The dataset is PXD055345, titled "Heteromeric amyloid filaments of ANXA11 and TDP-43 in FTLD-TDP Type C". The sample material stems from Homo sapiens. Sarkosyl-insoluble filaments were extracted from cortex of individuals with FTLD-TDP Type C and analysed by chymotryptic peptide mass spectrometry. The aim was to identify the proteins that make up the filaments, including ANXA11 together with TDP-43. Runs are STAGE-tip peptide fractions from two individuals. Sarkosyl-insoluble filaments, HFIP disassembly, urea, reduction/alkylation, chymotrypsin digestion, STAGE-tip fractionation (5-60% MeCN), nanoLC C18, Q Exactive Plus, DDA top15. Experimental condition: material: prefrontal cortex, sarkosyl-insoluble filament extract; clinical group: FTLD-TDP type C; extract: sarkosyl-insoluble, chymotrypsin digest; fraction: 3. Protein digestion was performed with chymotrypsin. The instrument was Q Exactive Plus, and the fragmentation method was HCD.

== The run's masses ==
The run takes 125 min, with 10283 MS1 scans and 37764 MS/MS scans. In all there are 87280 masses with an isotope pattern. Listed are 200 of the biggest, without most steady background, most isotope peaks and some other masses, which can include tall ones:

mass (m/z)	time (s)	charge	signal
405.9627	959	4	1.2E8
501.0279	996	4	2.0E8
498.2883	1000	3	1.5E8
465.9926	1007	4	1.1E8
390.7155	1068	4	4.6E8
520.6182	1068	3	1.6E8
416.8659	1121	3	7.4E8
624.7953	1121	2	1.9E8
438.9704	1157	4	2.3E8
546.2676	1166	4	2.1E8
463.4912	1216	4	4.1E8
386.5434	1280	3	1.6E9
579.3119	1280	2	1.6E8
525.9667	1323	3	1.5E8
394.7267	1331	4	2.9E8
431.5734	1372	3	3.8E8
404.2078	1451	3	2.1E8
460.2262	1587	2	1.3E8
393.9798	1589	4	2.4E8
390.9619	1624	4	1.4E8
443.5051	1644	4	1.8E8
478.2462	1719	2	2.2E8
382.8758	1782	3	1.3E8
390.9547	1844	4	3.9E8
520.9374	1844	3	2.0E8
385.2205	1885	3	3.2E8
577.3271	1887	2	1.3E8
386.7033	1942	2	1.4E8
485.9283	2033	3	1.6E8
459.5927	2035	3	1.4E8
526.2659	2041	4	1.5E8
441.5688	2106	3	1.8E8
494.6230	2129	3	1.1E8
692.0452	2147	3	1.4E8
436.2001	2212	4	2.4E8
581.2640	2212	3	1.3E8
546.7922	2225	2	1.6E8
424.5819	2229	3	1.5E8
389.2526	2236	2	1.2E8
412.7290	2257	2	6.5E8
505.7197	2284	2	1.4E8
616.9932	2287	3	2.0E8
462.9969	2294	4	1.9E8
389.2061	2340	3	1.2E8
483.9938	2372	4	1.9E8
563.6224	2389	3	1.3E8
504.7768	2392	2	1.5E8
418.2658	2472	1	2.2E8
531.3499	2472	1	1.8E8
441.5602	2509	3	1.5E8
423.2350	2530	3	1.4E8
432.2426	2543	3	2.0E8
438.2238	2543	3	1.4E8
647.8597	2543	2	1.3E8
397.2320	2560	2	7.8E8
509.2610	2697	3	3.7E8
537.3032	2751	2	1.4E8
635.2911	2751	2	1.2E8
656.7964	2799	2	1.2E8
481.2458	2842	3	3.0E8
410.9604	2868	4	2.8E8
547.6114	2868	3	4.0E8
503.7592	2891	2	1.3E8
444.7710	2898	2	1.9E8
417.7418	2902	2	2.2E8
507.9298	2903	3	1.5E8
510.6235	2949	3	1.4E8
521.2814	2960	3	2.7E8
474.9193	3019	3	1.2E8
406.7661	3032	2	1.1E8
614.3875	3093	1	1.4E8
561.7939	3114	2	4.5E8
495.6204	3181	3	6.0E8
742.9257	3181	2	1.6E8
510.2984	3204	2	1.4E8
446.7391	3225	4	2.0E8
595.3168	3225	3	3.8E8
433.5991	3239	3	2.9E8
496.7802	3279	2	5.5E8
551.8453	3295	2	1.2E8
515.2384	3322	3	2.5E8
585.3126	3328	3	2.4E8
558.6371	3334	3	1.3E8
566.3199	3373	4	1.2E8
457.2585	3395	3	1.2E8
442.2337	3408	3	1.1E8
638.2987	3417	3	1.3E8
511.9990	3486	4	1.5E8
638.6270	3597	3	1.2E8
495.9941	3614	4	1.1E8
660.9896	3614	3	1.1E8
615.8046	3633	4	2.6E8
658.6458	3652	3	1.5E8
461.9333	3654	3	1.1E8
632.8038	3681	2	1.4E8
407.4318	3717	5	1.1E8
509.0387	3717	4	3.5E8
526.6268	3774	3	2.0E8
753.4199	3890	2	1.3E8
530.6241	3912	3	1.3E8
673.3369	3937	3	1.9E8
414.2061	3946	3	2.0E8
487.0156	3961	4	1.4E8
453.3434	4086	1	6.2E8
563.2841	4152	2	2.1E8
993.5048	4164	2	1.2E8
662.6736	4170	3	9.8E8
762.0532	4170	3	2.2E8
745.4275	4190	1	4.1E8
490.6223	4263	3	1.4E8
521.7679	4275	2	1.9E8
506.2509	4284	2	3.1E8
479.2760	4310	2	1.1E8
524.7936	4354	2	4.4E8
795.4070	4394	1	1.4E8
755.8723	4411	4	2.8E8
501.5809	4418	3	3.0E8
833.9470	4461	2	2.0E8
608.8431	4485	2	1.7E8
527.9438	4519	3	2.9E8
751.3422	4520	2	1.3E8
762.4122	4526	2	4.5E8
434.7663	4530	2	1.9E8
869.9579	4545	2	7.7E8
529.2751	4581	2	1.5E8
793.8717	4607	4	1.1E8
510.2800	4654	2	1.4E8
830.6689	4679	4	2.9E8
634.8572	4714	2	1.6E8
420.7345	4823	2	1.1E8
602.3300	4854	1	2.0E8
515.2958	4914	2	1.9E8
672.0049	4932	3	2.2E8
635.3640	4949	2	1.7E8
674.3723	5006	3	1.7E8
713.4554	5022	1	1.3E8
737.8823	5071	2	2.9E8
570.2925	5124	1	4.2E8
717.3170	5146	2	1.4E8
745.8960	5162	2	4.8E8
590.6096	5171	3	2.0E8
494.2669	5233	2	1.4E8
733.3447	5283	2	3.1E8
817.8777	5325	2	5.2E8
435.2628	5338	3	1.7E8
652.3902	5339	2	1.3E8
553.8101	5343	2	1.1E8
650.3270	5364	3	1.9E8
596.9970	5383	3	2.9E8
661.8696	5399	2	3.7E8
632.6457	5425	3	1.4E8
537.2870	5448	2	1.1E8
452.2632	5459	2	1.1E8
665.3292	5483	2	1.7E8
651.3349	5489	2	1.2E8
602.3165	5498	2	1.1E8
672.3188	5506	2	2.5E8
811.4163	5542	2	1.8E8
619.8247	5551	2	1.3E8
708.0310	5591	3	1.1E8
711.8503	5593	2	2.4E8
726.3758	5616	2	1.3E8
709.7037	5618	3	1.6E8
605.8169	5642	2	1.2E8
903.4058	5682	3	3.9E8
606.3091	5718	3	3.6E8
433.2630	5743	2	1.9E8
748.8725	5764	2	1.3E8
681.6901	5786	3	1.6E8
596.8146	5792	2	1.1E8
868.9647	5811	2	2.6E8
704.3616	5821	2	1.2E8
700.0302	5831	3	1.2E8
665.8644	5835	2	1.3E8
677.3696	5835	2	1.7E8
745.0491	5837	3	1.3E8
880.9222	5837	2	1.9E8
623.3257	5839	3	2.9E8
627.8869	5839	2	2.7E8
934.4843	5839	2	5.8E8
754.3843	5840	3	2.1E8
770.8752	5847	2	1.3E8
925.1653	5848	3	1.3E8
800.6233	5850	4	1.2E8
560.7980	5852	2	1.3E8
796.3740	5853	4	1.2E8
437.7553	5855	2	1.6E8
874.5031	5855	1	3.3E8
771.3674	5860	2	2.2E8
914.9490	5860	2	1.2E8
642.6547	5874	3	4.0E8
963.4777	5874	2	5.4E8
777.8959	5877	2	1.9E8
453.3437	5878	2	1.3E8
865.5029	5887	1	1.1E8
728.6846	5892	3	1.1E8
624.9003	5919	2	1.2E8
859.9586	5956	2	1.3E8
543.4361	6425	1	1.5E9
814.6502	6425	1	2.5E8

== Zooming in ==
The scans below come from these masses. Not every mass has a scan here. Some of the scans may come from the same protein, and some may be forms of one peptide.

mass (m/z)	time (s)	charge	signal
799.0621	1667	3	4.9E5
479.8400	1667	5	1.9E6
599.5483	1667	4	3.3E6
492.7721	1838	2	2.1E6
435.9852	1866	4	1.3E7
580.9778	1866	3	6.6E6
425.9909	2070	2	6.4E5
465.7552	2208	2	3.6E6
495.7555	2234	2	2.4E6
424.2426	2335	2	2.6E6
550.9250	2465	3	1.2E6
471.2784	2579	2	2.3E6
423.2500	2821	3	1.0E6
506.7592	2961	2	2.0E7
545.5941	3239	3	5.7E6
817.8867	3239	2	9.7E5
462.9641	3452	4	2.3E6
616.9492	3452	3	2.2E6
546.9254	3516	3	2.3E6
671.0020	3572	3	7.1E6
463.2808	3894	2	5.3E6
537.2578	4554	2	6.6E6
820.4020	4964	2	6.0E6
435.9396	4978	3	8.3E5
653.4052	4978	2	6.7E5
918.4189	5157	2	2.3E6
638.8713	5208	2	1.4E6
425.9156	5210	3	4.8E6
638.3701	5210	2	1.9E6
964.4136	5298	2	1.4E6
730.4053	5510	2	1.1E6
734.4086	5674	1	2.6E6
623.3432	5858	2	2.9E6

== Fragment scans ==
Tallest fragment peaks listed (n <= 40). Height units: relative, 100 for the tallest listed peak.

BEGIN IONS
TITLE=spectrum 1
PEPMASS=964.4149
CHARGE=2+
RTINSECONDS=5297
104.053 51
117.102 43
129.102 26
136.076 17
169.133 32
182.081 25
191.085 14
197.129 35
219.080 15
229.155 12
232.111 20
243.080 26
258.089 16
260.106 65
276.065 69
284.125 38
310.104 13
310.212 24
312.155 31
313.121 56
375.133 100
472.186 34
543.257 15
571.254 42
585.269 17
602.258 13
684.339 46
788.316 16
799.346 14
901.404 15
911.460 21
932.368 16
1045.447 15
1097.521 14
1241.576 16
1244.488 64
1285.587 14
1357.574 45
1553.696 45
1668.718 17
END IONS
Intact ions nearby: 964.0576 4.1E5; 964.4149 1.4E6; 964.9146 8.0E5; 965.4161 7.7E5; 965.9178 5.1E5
Peptide: VC[Carbamidomethyl]DPVLGDKWDGEGSMY (0.99)
Protein: Pyridoxal kinase (PDXK, O00764)
Fragment ions:
182.081: y1+ +Y
313.121: y2+ +M
1244.488: y11+
1357.574: y12+ +L
1553.696: y14+ +PV
1668.718: y15+ +D
260.106: b2+ +VC[Carbamidomethyl]
375.133: b3+ +D
472.186: b4+ +P
571.254: b5+ +V
684.339: b6+ +L
1285.587: b11+
799.346: b15-H2O++
232.111: a2+
543.257: a5+
169.133: internal PV-CO
191.085: internal SM-CO
197.129: internal PV
219.080: internal SM
276.065: internal C[Carbamidomethyl]D
310.212: internal PVL
312.155: internal DPV
104.053: imm M
136.076: imm Y

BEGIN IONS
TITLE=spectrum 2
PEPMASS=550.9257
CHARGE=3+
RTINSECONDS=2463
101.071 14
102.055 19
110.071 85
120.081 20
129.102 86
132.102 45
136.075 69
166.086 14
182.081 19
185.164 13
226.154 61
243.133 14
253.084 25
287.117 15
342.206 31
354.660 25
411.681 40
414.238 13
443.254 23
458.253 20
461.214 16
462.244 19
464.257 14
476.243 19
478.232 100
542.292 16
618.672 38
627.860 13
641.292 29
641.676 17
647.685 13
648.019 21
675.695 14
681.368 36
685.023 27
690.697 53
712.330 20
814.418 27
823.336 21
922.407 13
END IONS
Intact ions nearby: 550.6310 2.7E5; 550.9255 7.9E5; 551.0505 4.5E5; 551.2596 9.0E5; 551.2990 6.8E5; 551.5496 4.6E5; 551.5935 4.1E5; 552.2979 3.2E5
Peptide: QSIMEHNVAYPKSM[Oxidation] (0.90)
Protein: Protein kinase C beta type (PRKCB, P05771)
Fragment ions:
253.084: y2+ +SM[Oxidation]
478.232: y4+ +PK
641.292: y5+ +Y
712.330: y6+ +A
414.238: y4-CH4SO+
461.214: y4-NH3+
354.660: b6-H2O++
823.336: b7-NH3+
411.681: b7-H2O++
922.407: b8-NH3+
101.071: a1+
102.055: imm E
110.071: imm H
136.075: imm Y

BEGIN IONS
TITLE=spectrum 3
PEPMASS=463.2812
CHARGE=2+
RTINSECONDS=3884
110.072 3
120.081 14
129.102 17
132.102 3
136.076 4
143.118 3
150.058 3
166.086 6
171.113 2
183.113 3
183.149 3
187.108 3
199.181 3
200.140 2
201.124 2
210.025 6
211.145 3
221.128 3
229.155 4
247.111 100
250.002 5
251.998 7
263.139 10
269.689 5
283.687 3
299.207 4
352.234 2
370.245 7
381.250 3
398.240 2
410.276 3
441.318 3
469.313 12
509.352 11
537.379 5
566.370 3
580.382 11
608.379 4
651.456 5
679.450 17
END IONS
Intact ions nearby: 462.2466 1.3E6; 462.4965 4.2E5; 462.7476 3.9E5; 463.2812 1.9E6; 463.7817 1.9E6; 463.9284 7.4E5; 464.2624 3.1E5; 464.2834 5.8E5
Peptide: VAKAVPLPM (0.99)
Protein: Phytanoyl-CoA hydroxylase-interacting protein (PHYHIP, Q92561) (or a close relative)
Fragment ions:
150.058: y1+ +M
247.111: y2+ +P
171.113: b2+ +VA
299.207: b3+ +K
370.245: b4+ +A
469.313: b5+ +V
566.370: b6+ +P
283.687: b6++
679.450: b7+ +L
352.234: b4-H2O+
143.118: a2+
441.318: a5+
651.456: a7+
183.149: internal PL-CO
200.140: internal AK
211.145: internal PL
381.250: internal AVPL

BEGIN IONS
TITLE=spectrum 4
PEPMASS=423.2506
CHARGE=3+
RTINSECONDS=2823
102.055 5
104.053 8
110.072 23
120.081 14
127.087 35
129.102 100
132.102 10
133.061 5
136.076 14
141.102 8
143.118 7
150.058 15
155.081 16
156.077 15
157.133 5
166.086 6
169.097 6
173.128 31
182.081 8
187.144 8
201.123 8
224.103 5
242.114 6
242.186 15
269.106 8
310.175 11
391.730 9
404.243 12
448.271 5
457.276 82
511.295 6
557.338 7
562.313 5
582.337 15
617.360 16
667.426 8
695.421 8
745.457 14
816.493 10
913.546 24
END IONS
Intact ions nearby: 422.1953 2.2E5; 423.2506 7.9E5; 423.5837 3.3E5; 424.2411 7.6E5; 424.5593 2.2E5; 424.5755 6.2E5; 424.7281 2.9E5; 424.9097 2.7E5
Peptide: GPSIPAKTREVL (0.99)
Protein: ATP synthase mitochondrial F1 complex assembly factor 2 (ATPAF2, Q8N5M1)
Fragment ions:
132.102: y1+ +L
617.360: y5+
745.457: y6+ +K
816.493: y7+ +A
913.546: y8+ +P
457.276: y8++
557.338: y10++ +SI
404.243: y11+++ +P
155.081: b2+ +GP
242.114: b3+ +S
448.271: y8-H2O++
224.103: b3-H2O+
127.087: a2+
102.055: imm E

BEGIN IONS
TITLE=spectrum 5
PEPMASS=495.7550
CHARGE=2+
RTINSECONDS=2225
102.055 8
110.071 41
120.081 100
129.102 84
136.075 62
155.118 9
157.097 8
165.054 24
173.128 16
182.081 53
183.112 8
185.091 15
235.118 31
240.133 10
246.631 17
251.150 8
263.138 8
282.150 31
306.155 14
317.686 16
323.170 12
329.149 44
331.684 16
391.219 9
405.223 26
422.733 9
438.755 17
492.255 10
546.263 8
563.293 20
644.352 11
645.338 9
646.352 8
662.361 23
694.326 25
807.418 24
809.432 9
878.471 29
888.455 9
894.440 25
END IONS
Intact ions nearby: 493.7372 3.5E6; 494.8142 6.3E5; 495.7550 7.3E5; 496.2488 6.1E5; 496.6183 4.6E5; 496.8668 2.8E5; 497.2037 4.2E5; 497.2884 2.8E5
Peptide: KEPHAVFY (0.99)
Protein: Protein kinase C beta type (PRKCB, P05771)
Fragment ions:
182.081: y1+ +Y
329.149: y2+ +F
492.255: b4+
246.631: b4++
563.293: b5+ +A
282.150: b5++
662.361: b6+ +V
331.684: b6++
809.432: b7+ +F
240.133: b2-H2O+
546.263: b5-NH3+
644.352: b6-H2O+
645.338: b6-NH3+
323.170: b6-NH3++
235.118: internal PH
306.155: internal PHA
405.223: internal PHAV
102.055: imm E
110.071: imm H
120.081: imm F
136.075: imm Y

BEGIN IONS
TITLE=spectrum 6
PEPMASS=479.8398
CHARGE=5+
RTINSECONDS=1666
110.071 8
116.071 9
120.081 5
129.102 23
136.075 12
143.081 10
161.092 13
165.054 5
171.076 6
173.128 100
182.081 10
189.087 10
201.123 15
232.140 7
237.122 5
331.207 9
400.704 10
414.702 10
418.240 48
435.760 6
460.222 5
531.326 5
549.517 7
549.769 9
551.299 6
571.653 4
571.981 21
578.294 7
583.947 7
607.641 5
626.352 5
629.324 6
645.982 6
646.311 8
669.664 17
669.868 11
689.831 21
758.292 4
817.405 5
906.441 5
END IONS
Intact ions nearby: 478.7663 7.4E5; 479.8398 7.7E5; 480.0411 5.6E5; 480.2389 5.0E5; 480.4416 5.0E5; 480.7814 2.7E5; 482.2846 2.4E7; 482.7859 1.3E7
Peptide: SLSTADAKKDPSC[Carbamidomethyl]KTC[Carbamidomethyl]NISVGR (0.99)
Protein: Phytanoyl-CoA hydroxylase-interacting protein (PHYHIP, Q92561)
Fragment ions:
232.140: y2+ +GR
331.207: y3+ +V
418.240: y4+ +S
531.326: y5+ +I
906.441: y8+ +TC[Carbamidomethyl]N
689.831: y12++
460.222: y12+++
607.641: y16+++
645.982: y17+++ +D
669.664: y18+++ +A
201.123: b2+ +SL
646.311: b7+
173.128: a2+
161.092: internal ST-CO
171.076: internal ST-H2O
189.087: internal ST

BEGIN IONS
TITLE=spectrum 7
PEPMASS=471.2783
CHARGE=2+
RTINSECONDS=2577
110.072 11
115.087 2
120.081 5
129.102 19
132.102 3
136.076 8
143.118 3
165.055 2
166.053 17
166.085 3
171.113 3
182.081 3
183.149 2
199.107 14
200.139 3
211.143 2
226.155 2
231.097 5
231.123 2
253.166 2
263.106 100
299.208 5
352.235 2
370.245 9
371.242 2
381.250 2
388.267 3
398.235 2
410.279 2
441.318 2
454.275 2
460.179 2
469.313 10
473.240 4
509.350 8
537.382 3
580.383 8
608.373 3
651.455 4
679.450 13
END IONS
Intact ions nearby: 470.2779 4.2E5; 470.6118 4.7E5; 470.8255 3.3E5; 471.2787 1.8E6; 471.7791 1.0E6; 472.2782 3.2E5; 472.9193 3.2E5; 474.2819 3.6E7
Relative to scan 3, this peptide measures about 15.99 Da heavier. Recurring here: scan 3's b2+, b3+, b4+, b5+ and b7+. Moved by the same mass: scan 3's y1+ to 166.053, y2+ to 263.106.
Peptide: VAKAVPLPM[Oxidation] (0.99)
Protein: Phytanoyl-CoA hydroxylase-interacting protein (PHYHIP, Q92561) (or a close relative)
Fragment ions:
166.053: y1+ +M[Oxidation]
263.106: y2+ +P
473.240: y4+ +PL
171.113: b2+ +VA
299.208: b3+ +K
370.245: b4+ +A
469.313: b5+ +V
679.450: b7+ +PL
199.107: y2-CH4SO+
352.235: b4-H2O+
226.155: b5-H2O++
143.118: a2+
441.318: a5+
651.455: a7+
183.149: internal PL-CO
200.139: internal AK
211.143: internal PL
381.250: internal AVPL

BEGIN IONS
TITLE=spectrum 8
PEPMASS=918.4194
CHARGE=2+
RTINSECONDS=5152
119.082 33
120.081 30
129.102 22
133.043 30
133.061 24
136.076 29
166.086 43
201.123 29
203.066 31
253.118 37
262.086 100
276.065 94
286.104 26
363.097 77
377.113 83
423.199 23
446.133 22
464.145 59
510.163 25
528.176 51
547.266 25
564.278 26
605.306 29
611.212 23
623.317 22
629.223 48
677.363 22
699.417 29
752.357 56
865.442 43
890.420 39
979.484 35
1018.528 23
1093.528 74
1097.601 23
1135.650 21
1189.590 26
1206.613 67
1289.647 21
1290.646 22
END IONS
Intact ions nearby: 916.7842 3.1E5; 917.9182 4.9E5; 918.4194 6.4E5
Peptide: STPHSIEINNITC[Carbamidomethyl]DSF isolated at M+1 (0.99)
Protein: Phytanoyl-CoA hydroxylase-interacting protein (PHYHIP, Q92561)
Fragment ions:
166.086: y1+ +F
253.118: y2+ +S
528.176: y4+ +C[Carbamidomethyl]D
629.223: y5+ +T
423.199: b4+
623.317: b6+ +SI
752.357: b7+ +E
865.442: b8+ +I
979.484: b9+ +N
1093.528: b10+ +N
547.266: b10++
1206.613: b11+ +I
510.163: y4-H2O+
611.212: y5-H2O+
605.306: b6-H2O+
1189.590: b11-NH3+
1289.647: b12-H2O+
201.123: internal SI
203.066: internal DS
262.086: internal TC[Carbamidomethyl]
276.065: internal C[Carbamidomethyl]D
363.097: internal C[Carbamidomethyl]DS
377.113: internal TC[Carbamidomethyl]D
464.145: internal TC[Carbamidomethyl]DS
564.278: internal PHSIE
677.363: internal PHSIEI
120.081: imm F
133.043: imm C(cam)
1290.646: b12-H2O+ M+1

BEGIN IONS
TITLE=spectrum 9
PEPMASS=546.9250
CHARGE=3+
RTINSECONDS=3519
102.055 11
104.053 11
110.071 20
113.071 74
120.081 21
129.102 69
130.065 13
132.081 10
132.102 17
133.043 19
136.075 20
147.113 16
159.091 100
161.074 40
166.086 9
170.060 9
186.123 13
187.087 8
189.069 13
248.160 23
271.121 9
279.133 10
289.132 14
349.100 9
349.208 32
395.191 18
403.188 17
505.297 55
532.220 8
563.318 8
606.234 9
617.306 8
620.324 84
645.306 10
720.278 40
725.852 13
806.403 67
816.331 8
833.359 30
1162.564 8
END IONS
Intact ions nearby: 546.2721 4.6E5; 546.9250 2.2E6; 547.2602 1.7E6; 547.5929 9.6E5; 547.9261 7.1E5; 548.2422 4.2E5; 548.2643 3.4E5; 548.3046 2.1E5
Peptide: GMC[Carbamidomethyl]KENIWDGVTTK (0.99)
Protein: Protein kinase C beta type (PRKCB, P05771)
Fragment ions:
147.113: y1+ +K
248.160: y2+ +T
349.208: y3+ +T
505.297: y5+ +GV
620.324: y6+ +D
806.403: y7+ +W
1162.564: y10+ +ENI
725.852: y12++ +C[Carbamidomethyl]K
189.069: b2+ +GM
349.100: b3+ +C[Carbamidomethyl]
606.234: b5+ +KE
720.278: b6+ +N
833.359: b7+ +I
129.102: y1-H2O+
395.191: y7-NH3++
816.331: b7-NH3+
161.074: a2+
289.132: internal C[Carbamidomethyl]K
532.220: internal C[Carbamidomethyl]KEN
102.055: imm E
104.053: imm M
133.043: imm C(cam)
159.091: imm W

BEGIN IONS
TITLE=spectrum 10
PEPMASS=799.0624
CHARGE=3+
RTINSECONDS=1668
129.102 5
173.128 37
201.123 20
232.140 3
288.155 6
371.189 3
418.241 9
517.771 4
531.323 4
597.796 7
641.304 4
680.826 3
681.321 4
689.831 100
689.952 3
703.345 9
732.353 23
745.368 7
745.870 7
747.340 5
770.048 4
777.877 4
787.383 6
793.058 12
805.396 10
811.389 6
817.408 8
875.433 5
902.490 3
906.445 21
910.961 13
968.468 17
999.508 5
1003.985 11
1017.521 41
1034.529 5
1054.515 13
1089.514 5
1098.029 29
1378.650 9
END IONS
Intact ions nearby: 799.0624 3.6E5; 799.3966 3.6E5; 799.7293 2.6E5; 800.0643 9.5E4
Same neutral mass as scan 6, in a different charge state and at about the same time. Recurring here: that scan's b2+, y2+, y4+, y5+, y8+ and y12++.
Peptide: SLSTADAKKDPSC[Carbamidomethyl]KTC[Carbamidomethyl]NISVGR (0.99)
Protein: Phytanoyl-CoA hydroxylase-interacting protein (PHYHIP, Q92561)
Fragment ions:
232.140: y2+ +GR
418.241: y4+ +SV
531.323: y5+ +I
805.396: y7+ +C[Carbamidomethyl]N
906.445: y8+ +T
1034.529: y9+ +K
517.771: y9++
641.304: y11++ +SC[Carbamidomethyl]
1378.650: y12+ +P
689.831: y12++
747.340: y13++ +D
811.389: y14++ +K
875.433: y15++ +K
910.961: y16++ +A
968.468: y17++ +D
1003.985: y18++ +A
1054.515: y19++ +T
703.345: y19+++
1098.029: y20++ +S
732.353: y20+++
770.048: y21+++ +L
201.123: b2+ +SL
288.155: b3+ +S
902.490: b9+
1017.521: b10+ +D
681.321: b13++ +PSC[Carbamidomethyl]
745.368: b14++ +K
787.383: y7-H2O+
680.826: y12-H2O++
1089.514: y20-NH3++
371.189: b4-H2O+
999.508: b10-H2O+
173.128: a2+
793.058: parent-H2O+++
745.870: b14++ M+1

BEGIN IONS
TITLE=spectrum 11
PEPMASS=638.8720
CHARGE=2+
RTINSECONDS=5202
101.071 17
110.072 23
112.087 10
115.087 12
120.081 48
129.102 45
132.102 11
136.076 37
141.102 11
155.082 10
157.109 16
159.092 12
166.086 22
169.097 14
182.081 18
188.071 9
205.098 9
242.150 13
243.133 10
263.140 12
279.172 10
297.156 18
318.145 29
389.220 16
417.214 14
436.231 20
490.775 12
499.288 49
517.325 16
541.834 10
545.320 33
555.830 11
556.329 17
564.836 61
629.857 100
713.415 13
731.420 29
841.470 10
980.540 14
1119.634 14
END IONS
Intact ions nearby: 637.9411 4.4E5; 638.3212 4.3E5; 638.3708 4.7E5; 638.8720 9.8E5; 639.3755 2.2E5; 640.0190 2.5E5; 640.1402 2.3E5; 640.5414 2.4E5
Peptide: RFQIPAQRLF isolated at M+1 (0.99)
Protein: Phytanoyl-CoA hydroxylase-interacting protein (PHYHIP, Q92561)
Fragment ions:
166.086: y1+ +F
279.172: y2+ +L
731.420: y6+
1119.634: y9+ +FQI
545.320: b4+
713.415: b6+ +PA
841.470: b7+ +Q
499.288: b8++ +R
555.830: b9++ +L
980.540: b8-NH3+
490.775: b8-NH3++
517.325: a4+
629.857: parent-NH3++
141.102: internal PA-CO
169.097: internal PA
242.150: internal QI
297.156: internal PAQ
389.220: internal FQI
101.071: imm Q
112.087: imm R-NH3
120.081: imm F
556.329: b9++ M+1

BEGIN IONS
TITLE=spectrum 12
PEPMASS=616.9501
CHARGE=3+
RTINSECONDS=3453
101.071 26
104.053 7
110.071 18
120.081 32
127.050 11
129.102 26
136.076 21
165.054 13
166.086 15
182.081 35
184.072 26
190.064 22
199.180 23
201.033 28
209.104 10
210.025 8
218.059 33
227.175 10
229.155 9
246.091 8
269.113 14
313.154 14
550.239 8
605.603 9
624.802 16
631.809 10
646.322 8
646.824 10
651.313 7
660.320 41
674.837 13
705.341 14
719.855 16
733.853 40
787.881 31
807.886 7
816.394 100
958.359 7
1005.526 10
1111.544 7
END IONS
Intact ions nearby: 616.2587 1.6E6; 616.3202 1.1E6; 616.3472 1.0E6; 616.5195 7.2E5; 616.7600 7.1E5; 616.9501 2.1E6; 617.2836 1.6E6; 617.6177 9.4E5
Peptide: GC[Carbamidomethyl]GPEGERDIKEHAFF (0.90)
Protein: Protein kinase C beta type (PRKCB, P05771)
Fragment ions:
166.086: y1+ +F
313.154: y2+ +F
646.322: y10++
674.837: y11++ +G
787.881: y13++ +PE
816.394: y14++ +G
218.059: b2+ +GC[Carbamidomethyl]
958.359: b9+
807.886: y14-NH3++
190.064: a2+
110.071: imm H
120.081: imm F
646.824: y10++ M+1

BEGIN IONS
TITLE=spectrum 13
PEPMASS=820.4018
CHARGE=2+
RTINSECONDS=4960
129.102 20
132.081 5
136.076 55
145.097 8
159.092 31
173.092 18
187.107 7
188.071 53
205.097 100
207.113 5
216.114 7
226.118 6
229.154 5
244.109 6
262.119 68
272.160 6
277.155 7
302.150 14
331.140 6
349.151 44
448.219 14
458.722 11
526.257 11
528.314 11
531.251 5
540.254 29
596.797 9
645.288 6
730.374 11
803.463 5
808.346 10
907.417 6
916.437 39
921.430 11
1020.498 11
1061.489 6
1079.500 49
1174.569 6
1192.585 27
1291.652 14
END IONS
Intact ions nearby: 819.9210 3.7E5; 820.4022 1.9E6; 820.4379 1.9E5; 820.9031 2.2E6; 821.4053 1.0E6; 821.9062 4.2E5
Peptide: TAVKQSDGEYLVSGW (0.99)
Protein: Phytanoyl-CoA hydroxylase-interacting protein (PHYHIP, Q92561)
Fragment ions:
205.097: y1+ +W
262.119: y2+ +G
349.151: y3+ +S
448.219: y4+ +V
173.092: b2+ +TA
272.160: b3+ +V
528.314: b5+ +KQ
730.374: b7+ +SD
916.437: b9+ +GE
458.722: b9++
1079.500: b10+ +Y
540.254: b10++
1192.585: b11+ +L
596.797: b11++
1291.652: b12+ +V
244.109: y2-H2O+
331.140: y3-H2O+
1061.489: b10-H2O+
531.251: b10-H2O++
1174.569: b11-H2O+
145.097: a2+
187.107: internal VS
277.155: internal YL
136.076: imm Y
159.092: imm W

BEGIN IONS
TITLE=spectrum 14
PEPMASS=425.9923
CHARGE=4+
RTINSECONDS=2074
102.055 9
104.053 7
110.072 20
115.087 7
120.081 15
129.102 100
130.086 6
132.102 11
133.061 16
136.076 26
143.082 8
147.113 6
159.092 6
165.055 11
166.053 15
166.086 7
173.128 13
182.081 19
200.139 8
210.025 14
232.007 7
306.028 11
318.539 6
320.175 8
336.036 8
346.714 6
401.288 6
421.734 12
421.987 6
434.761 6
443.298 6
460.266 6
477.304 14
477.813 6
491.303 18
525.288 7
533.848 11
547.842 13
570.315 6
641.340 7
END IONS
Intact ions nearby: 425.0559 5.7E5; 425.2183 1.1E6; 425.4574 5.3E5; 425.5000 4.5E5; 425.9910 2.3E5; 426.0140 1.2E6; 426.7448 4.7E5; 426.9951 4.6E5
Peptide: KTKLQAAENEKVRW (0.50)
Protein: Neurabin-1 (PPP1R9A, Q9ULJ8), if the peptide is right
Fragment ions:
460.266: y3+ +VRW
421.734: parent-NH3++++
102.055: imm E
159.092: imm W
421.987: parent-NH3++++ M+1

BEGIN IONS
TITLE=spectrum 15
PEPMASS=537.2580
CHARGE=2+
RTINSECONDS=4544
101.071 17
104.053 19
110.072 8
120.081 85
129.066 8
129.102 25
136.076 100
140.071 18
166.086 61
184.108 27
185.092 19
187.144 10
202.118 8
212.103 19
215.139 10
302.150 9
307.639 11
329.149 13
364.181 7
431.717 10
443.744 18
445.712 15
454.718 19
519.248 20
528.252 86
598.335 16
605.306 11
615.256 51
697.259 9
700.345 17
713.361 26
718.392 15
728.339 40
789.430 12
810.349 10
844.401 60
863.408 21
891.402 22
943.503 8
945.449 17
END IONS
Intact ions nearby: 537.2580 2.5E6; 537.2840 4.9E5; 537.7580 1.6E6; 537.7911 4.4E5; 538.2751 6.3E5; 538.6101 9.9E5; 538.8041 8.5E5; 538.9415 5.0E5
Peptide: QTMDRLYF (0.99)
Protein: Protein kinase C beta type (PRKCB, P05771)
Fragment ions:
166.086: y1+ +F
329.149: y2+ +Y
598.335: y4+ +RL
713.361: y5+ +D
844.401: y6+ +M
945.449: y7+ +T
454.718: b7++
212.103: b2-H2O+
615.256: b5-NH3+
307.639: b5-H2O++
728.339: b6-NH3+
364.181: b6-H2O++
891.402: b7-NH3+
445.712: b7-H2O++
101.071: a1+
202.118: a2+
528.252: parent-H2O++
104.053: imm M
120.081: imm F
136.076: imm Y

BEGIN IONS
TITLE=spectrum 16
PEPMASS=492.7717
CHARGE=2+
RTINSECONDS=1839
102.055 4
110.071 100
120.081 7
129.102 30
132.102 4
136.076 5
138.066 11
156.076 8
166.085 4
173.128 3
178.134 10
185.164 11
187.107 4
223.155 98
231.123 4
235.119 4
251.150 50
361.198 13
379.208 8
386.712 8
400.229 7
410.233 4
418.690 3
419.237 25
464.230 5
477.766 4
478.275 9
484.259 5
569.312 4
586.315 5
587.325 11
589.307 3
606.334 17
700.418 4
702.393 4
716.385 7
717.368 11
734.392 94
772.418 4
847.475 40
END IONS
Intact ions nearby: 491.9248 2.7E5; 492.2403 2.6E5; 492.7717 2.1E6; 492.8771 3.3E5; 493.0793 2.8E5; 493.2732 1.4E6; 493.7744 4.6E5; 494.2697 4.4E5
Peptide: HIQQVGRF (0.99)
Protein: Protein kinase C beta type (PRKCB, P05771)
Fragment ions:
166.085: y1+ +F
478.275: y4+ +VGR
734.392: y6+ +QQ
847.475: y7+ +I
251.150: b2+ +HI
379.208: b3+ +Q
606.334: b5+ +QV
410.233: b7++ +GR
717.368: y6-NH3+
361.198: b3-H2O+
589.307: b5-NH3+
223.155: a2+
484.259: parent-NH3++
110.071: imm H
120.081: imm F

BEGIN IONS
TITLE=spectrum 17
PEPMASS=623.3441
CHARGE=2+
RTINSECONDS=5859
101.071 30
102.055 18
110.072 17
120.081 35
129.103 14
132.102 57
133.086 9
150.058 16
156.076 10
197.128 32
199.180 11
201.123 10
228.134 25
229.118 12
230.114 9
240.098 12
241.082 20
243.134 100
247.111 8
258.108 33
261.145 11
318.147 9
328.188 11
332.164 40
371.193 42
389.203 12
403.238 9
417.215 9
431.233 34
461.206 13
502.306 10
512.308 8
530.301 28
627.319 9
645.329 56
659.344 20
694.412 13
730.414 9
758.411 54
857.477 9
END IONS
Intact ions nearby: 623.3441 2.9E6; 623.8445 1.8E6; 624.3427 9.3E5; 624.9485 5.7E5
Peptide: LAM[Oxidation]VVDIVQEL (0.99)
Protein: Pyridoxal kinase (PDXK, O00764)
Fragment ions:
132.102: y1+ +L
261.145: y2+ +E
389.203: y3+ +Q
332.164: b3+ +LAM[Oxidation]
431.233: b4+ +V
530.301: b5+ +V
645.329: b6+ +D
758.411: b7+ +I
857.477: b8+ +V
243.134: y2-H2O+
371.193: y3-H2O+
627.319: b6-H2O+
694.412: b7-CH4SO+
403.238: a4+
502.306: a5+
730.414: a7+
201.123: internal DI-CO
228.134: internal VQ
229.118: internal DI
230.114: internal QE-CO
240.098: internal QE-H2O
247.111: internal M[Oxidation]V
258.108: internal QE
318.147: internal AM[Oxidation]V
328.188: internal VDI
417.215: internal AM[Oxidation]VV
461.206: internal M[Oxidation]VVD
101.071: imm Q
102.055: imm E

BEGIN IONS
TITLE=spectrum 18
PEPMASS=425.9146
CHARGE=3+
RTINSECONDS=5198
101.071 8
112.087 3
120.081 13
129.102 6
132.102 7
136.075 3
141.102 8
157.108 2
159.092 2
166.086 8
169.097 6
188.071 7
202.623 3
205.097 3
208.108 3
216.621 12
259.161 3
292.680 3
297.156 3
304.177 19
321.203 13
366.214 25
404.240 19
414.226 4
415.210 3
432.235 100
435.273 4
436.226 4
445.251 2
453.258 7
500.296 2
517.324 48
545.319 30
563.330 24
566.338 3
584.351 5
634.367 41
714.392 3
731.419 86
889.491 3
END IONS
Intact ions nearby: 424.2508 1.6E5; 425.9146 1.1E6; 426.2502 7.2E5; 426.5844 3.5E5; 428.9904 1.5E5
Peptide: RFQIPAQRLF (0.99)
Protein: Phytanoyl-CoA hydroxylase-interacting protein (PHYHIP, Q92561)
Fragment ions:
166.086: y1+ +F
435.273: y3+ +RL
563.330: y4+ +Q
634.367: y5+ +A
731.419: y6+ +P
366.214: y6++
304.177: b2+ +RF
432.235: b3+ +Q
216.621: b3++
545.319: b4+ +I
714.392: y6-NH3+
414.226: b3-H2O+
415.210: b3-NH3+
208.108: b3-NH3++
404.240: a3+
517.324: a4+
141.102: internal PA-CO
169.097: internal PA
297.156: internal PAQ
453.258: internal PAQR
566.338: internal PAQRL
101.071: imm Q
112.087: imm R-NH3
120.081: imm F

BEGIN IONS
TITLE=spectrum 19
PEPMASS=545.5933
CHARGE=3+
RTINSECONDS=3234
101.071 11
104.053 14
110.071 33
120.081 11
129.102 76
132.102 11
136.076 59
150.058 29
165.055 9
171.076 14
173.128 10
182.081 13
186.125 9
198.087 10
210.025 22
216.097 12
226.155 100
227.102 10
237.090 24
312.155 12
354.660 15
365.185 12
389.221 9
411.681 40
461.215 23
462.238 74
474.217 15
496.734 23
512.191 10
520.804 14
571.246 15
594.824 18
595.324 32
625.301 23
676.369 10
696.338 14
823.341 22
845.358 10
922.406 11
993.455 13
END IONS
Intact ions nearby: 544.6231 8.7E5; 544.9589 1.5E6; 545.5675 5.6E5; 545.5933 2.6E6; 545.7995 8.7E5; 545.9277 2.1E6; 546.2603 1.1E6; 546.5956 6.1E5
Against scan 2, this peptide measures about 16.00 Da lighter. Moved by the same mass: scan 2's y2+ to 237.090, y4+ to 462.238, y5+ to 625.301, y6+ to 696.338.
Peptide: QSIMEHNVAYPKSM (0.99)
Protein: Protein kinase C beta type (PRKCB, P05771)
Fragment ions:
150.058: y1+ +M
237.090: y2+ +S
365.185: y3+ +K
462.238: y4+ +P
625.301: y5+ +Y
696.338: y6+ +A
216.097: b2+ +QS
198.087: b2-H2O+
312.155: b3-NH3+
354.660: b6-H2O++
823.341: b7-NH3+
411.681: b7-H2O++
922.406: b8-NH3+
461.215: b8-H2O++
496.734: b9-H2O++
101.071: a1+
226.155: internal PK
512.191: internal MEHN
104.053: imm M
110.071: imm H
136.076: imm Y

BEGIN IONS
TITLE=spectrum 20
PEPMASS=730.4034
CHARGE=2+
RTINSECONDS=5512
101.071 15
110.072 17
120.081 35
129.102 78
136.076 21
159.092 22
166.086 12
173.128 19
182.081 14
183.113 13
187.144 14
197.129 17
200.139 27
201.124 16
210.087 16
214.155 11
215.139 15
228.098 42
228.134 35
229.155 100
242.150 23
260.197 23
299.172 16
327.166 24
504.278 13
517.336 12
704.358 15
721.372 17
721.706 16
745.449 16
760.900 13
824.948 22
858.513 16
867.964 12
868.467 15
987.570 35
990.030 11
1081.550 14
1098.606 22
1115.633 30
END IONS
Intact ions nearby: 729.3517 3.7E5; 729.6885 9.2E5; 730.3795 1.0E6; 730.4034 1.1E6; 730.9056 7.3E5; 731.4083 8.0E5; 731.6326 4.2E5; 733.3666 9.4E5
Peptide: GSTVQEIDLTGVKL (0.90)
Protein: Isochorismatase domain-containing protein 1 (ISOC1, Q96CN7)
Fragment ions:
260.197: y2+ +KL
517.336: y5+ +TGV
745.449: y7+ +DL
987.570: y9+ +EI
1115.633: y10+ +Q
1098.606: y10-NH3+
228.098: b3-H2O+
327.166: b4-H2O+
101.071: imm Q

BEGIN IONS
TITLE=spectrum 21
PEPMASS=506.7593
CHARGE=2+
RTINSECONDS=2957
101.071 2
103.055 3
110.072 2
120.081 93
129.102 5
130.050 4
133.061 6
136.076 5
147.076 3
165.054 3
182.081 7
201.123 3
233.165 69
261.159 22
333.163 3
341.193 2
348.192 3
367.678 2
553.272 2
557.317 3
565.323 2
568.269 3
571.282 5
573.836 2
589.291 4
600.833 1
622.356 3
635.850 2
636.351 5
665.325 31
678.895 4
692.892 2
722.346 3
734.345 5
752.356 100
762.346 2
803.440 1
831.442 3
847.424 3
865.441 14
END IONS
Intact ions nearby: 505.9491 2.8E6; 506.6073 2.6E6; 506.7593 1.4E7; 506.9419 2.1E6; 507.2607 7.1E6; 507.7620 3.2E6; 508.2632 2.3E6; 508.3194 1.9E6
Peptide: FLSPRTEY (0.99)
Protein: Phytanoyl-CoA hydroxylase-interacting protein (PHYHIP, Q92561) (or a close relative)
Fragment ions:
182.081: y1+ +Y
568.269: y4+ +RTE
665.325: y5+ +P
333.163: y5++
752.356: y6+ +S
865.441: y7+ +L
261.159: b2+ +FL
348.192: b3+ +S
831.442: b7+
734.345: y6-H2O+
367.678: y6-H2O++
847.424: y7-H2O+
233.165: a2+
803.440: a7+
201.123: internal LS
341.193: internal SPR
120.081: imm F
136.076: imm Y

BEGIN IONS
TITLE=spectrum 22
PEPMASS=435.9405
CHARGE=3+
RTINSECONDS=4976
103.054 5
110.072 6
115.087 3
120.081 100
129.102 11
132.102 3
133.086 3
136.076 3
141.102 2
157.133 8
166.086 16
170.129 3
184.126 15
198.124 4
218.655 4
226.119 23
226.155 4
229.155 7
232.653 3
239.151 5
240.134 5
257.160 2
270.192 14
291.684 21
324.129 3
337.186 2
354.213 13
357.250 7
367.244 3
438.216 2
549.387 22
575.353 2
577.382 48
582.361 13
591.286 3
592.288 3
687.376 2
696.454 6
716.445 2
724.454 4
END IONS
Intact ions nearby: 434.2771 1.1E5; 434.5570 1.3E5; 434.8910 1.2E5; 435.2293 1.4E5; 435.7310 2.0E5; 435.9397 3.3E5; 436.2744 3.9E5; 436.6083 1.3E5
Peptide: RIPPLFPQKPL (0.99)
Protein: Cell cycle and apoptosis regulator protein 2 (CCAR2, Q8N163)
Fragment ions:
132.102: y1+ +L
229.155: y2+ +P
357.250: y3+ +K
582.361: y5+ +PQ
291.684: y5++
575.353: y10++
270.192: b2+ +RI
367.244: b3+ +P
184.126: b3++
232.653: b4++ +P
577.382: b5+ +L
724.454: b6+ +F
354.213: b6-NH3++
549.387: a5+
696.454: a6+
198.124: internal PQ-CO
226.119: internal PQ
226.155: internal KP
257.160: internal QK
120.081: imm F

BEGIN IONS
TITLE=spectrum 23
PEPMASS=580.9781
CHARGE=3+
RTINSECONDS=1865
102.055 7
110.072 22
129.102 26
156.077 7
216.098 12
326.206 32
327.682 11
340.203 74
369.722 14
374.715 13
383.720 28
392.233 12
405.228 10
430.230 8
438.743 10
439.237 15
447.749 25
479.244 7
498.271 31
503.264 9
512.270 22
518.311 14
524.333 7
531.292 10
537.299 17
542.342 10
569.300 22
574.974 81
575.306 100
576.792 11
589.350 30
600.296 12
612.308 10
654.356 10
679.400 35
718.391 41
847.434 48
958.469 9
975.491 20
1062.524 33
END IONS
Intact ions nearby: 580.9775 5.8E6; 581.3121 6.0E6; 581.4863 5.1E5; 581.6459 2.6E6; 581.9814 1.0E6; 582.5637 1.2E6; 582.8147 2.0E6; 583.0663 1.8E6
Peptide: SGRKIHSQEEALRVM (0.99)
Protein: Pyridoxal kinase (PDXK, O00764)
Fragment ions:
405.228: y3+ +RVM
518.311: y4+ +L
589.350: y5+ +A
718.391: y6+ +E
847.434: y7+ +E
975.491: y8+ +Q
1062.524: y9+ +S
600.296: y10++ +H
542.342: b5+
679.400: b6+ +H
340.203: b6++
383.720: b7++ +S
447.749: b8++ +Q
512.270: b9++ +E
576.792: b10++ +E
612.308: b11++ +A
958.469: y8-NH3+
479.244: y8-H2O++
524.333: b5-H2O+
374.715: b7-H2O++
438.743: b8-H2O++
439.237: b8-NH3++
503.264: b9-H2O++
574.974: parent-H2O+++
575.306: parent-NH3+++
216.098: internal SQ
102.055: imm E
110.072: imm H

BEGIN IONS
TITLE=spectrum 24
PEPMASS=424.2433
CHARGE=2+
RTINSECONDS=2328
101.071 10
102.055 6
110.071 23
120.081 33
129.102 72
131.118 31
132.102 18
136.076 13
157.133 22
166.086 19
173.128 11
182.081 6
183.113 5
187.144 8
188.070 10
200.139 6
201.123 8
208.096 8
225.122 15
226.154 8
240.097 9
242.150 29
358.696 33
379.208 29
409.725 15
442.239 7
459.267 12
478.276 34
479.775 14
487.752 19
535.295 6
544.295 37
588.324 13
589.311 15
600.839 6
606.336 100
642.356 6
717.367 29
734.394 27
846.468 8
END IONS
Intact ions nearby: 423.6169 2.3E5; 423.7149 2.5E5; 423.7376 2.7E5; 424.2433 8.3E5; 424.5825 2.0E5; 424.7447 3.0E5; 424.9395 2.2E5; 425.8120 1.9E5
Compared with scan 16, the neutral mass is about 137.06 Da lighter. Shared peaks include that scan's y1+, y4+ and y6+. Shifted by that mass: scan 16's b3+ to 242.150 (b2+ here).
Peptide: IQQVGRF (0.99)
Protein: Protein kinase C beta type (PRKCB, P05771)
Fragment ions:
166.086: y1+ +F
379.208: y3+ +GR
478.276: y4+ +V
606.336: y5+ +Q
734.394: y6+ +Q
242.150: b2+ +IQ
589.311: y5-NH3+
717.367: y6-NH3+
225.122: b2-NH3+
101.071: imm Q
120.081: imm F

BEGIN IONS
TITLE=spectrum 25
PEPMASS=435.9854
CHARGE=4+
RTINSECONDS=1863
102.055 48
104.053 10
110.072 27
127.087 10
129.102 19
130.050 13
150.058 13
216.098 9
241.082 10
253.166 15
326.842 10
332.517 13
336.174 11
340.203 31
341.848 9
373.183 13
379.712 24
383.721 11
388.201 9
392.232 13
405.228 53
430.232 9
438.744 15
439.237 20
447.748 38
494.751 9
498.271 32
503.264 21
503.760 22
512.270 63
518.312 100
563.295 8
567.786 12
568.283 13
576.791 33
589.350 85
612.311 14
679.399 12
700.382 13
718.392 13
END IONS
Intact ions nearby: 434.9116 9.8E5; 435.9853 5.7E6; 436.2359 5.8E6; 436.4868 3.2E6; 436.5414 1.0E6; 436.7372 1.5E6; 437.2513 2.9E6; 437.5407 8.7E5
Same neutral mass as scan 23, in a different charge state and at about the same time. Shared peaks include scan 23's b8++, b9++, b10++, b11++, y3+, y4+, y5+ and y6+.
Peptide: SGRKIHSQEEALRVM (0.99)
Protein: Pyridoxal kinase (PDXK, O00764)
Fragment ions:
150.058: y1+ +M
405.228: y3+ +RV
518.312: y4+ +L
589.350: y5+ +A
718.392: y6+ +E
679.399: b6+
340.203: b6++
383.721: b7++ +S
447.748: b8++ +Q
512.270: b9++ +E
341.848: b9+++
576.791: b10++ +E
612.311: b11++ +A
498.271: b13+++ +LR
388.201: y3-NH3+
700.382: y6-H2O+
438.744: b8-H2O++
439.237: b8-NH3++
503.264: b9-H2O++
503.760: b9-NH3++
567.786: b10-H2O++
568.283: b10-NH3++
216.098: internal SQ
102.055: imm E
104.053: imm M
110.072: imm H

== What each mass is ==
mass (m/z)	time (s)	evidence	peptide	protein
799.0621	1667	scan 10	SLSTADAKKDPSC[Carbamidomethyl]KTC[Carbamidomethyl]NISVGR	PHYHIP
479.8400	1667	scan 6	SLSTADAKKDPSC[Carbamidomethyl]KTC[Carbamidomethyl]NISVGR	PHYHIP
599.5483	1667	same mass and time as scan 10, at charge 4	SLSTADAKKDPSC[Carbamidomethyl]KTC[Carbamidomethyl]NISVGR	PHYHIP
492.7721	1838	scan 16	HIQQVGRF	PRKCB
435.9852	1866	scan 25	SGRKIHSQEEALRVM	PDXK
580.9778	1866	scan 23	SGRKIHSQEEALRVM	PDXK
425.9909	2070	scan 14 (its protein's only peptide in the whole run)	KTKLQAAENEKVRW (only a guess)	PPP1R9A, if the peptide is right (rests on one peptide)
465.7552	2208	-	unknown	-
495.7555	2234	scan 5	KEPHAVFY	PRKCB
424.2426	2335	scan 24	IQQVGRF	PRKCB
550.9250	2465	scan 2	QSIMEHNVAYPKSM[Oxidation]	PRKCB
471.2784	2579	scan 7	VAKAVPLPM[Oxidation]	PHYHIP (or a close relative)
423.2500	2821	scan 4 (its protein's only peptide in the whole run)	GPSIPAKTREVL	ATPAF2 (rests on one peptide)
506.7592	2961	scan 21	FLSPRTEY	PHYHIP (or a close relative)
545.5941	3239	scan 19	QSIMEHNVAYPKSM	PRKCB
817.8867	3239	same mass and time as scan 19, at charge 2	QSIMEHNVAYPKSM	PRKCB
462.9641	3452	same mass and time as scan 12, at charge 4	GC[Carbamidomethyl]GPEGERDIKEHAFF	PRKCB
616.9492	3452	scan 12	GC[Carbamidomethyl]GPEGERDIKEHAFF	PRKCB
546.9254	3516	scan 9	GMC[Carbamidomethyl]KENIWDGVTTK	PRKCB
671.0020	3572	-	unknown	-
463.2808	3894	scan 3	VAKAVPLPM	PHYHIP (or a close relative)
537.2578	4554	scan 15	QTMDRLYF	PRKCB
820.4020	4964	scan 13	TAVKQSDGEYLVSGW	PHYHIP
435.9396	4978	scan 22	RIPPLFPQKPL	CCAR2
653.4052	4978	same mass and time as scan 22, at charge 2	RIPPLFPQKPL	CCAR2
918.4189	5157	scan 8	STPHSIEINNITC[Carbamidomethyl]DSF isolated at M+1	PHYHIP
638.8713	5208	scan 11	RFQIPAQRLF isolated at M+1	PHYHIP
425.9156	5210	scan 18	RFQIPAQRLF	PHYHIP
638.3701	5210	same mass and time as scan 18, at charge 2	RFQIPAQRLF	PHYHIP
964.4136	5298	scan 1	VC[Carbamidomethyl]DPVLGDKWDGEGSMY	PDXK
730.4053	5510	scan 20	GSTVQEIDLTGVKL	ISOC1
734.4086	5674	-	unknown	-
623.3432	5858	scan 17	LAM[Oxidation]VVDIVQEL	PDXK

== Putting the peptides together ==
- Scans 1, 17, 23 and 25: 3 peptides of Pyridoxal kinase (PDXK, O00764). These scans cover residues 91-101, 111-127 and 158-172 of its 312 residues.
- Scans 2, 5, 9, 12, 15, 16, 19 and 24: 7 peptides of Protein kinase C beta type (PRKCB, P05771). These scans cover residues 411-418, 431-446, 486-499, 551-564 and 585-600 of its 671 residues.
- Scans 3, 6, 7, 8, 10, 11, 13, 18 and 21: 6 peptides of Phytanoyl-CoA hydroxylase-interacting protein (PHYHIP, Q92561). These scans cover residues 5-20, 62-70, 77-84, 90-104, 205-214 and 309-330 of its 330 residues. 2 of the peptides could also come from a close relative.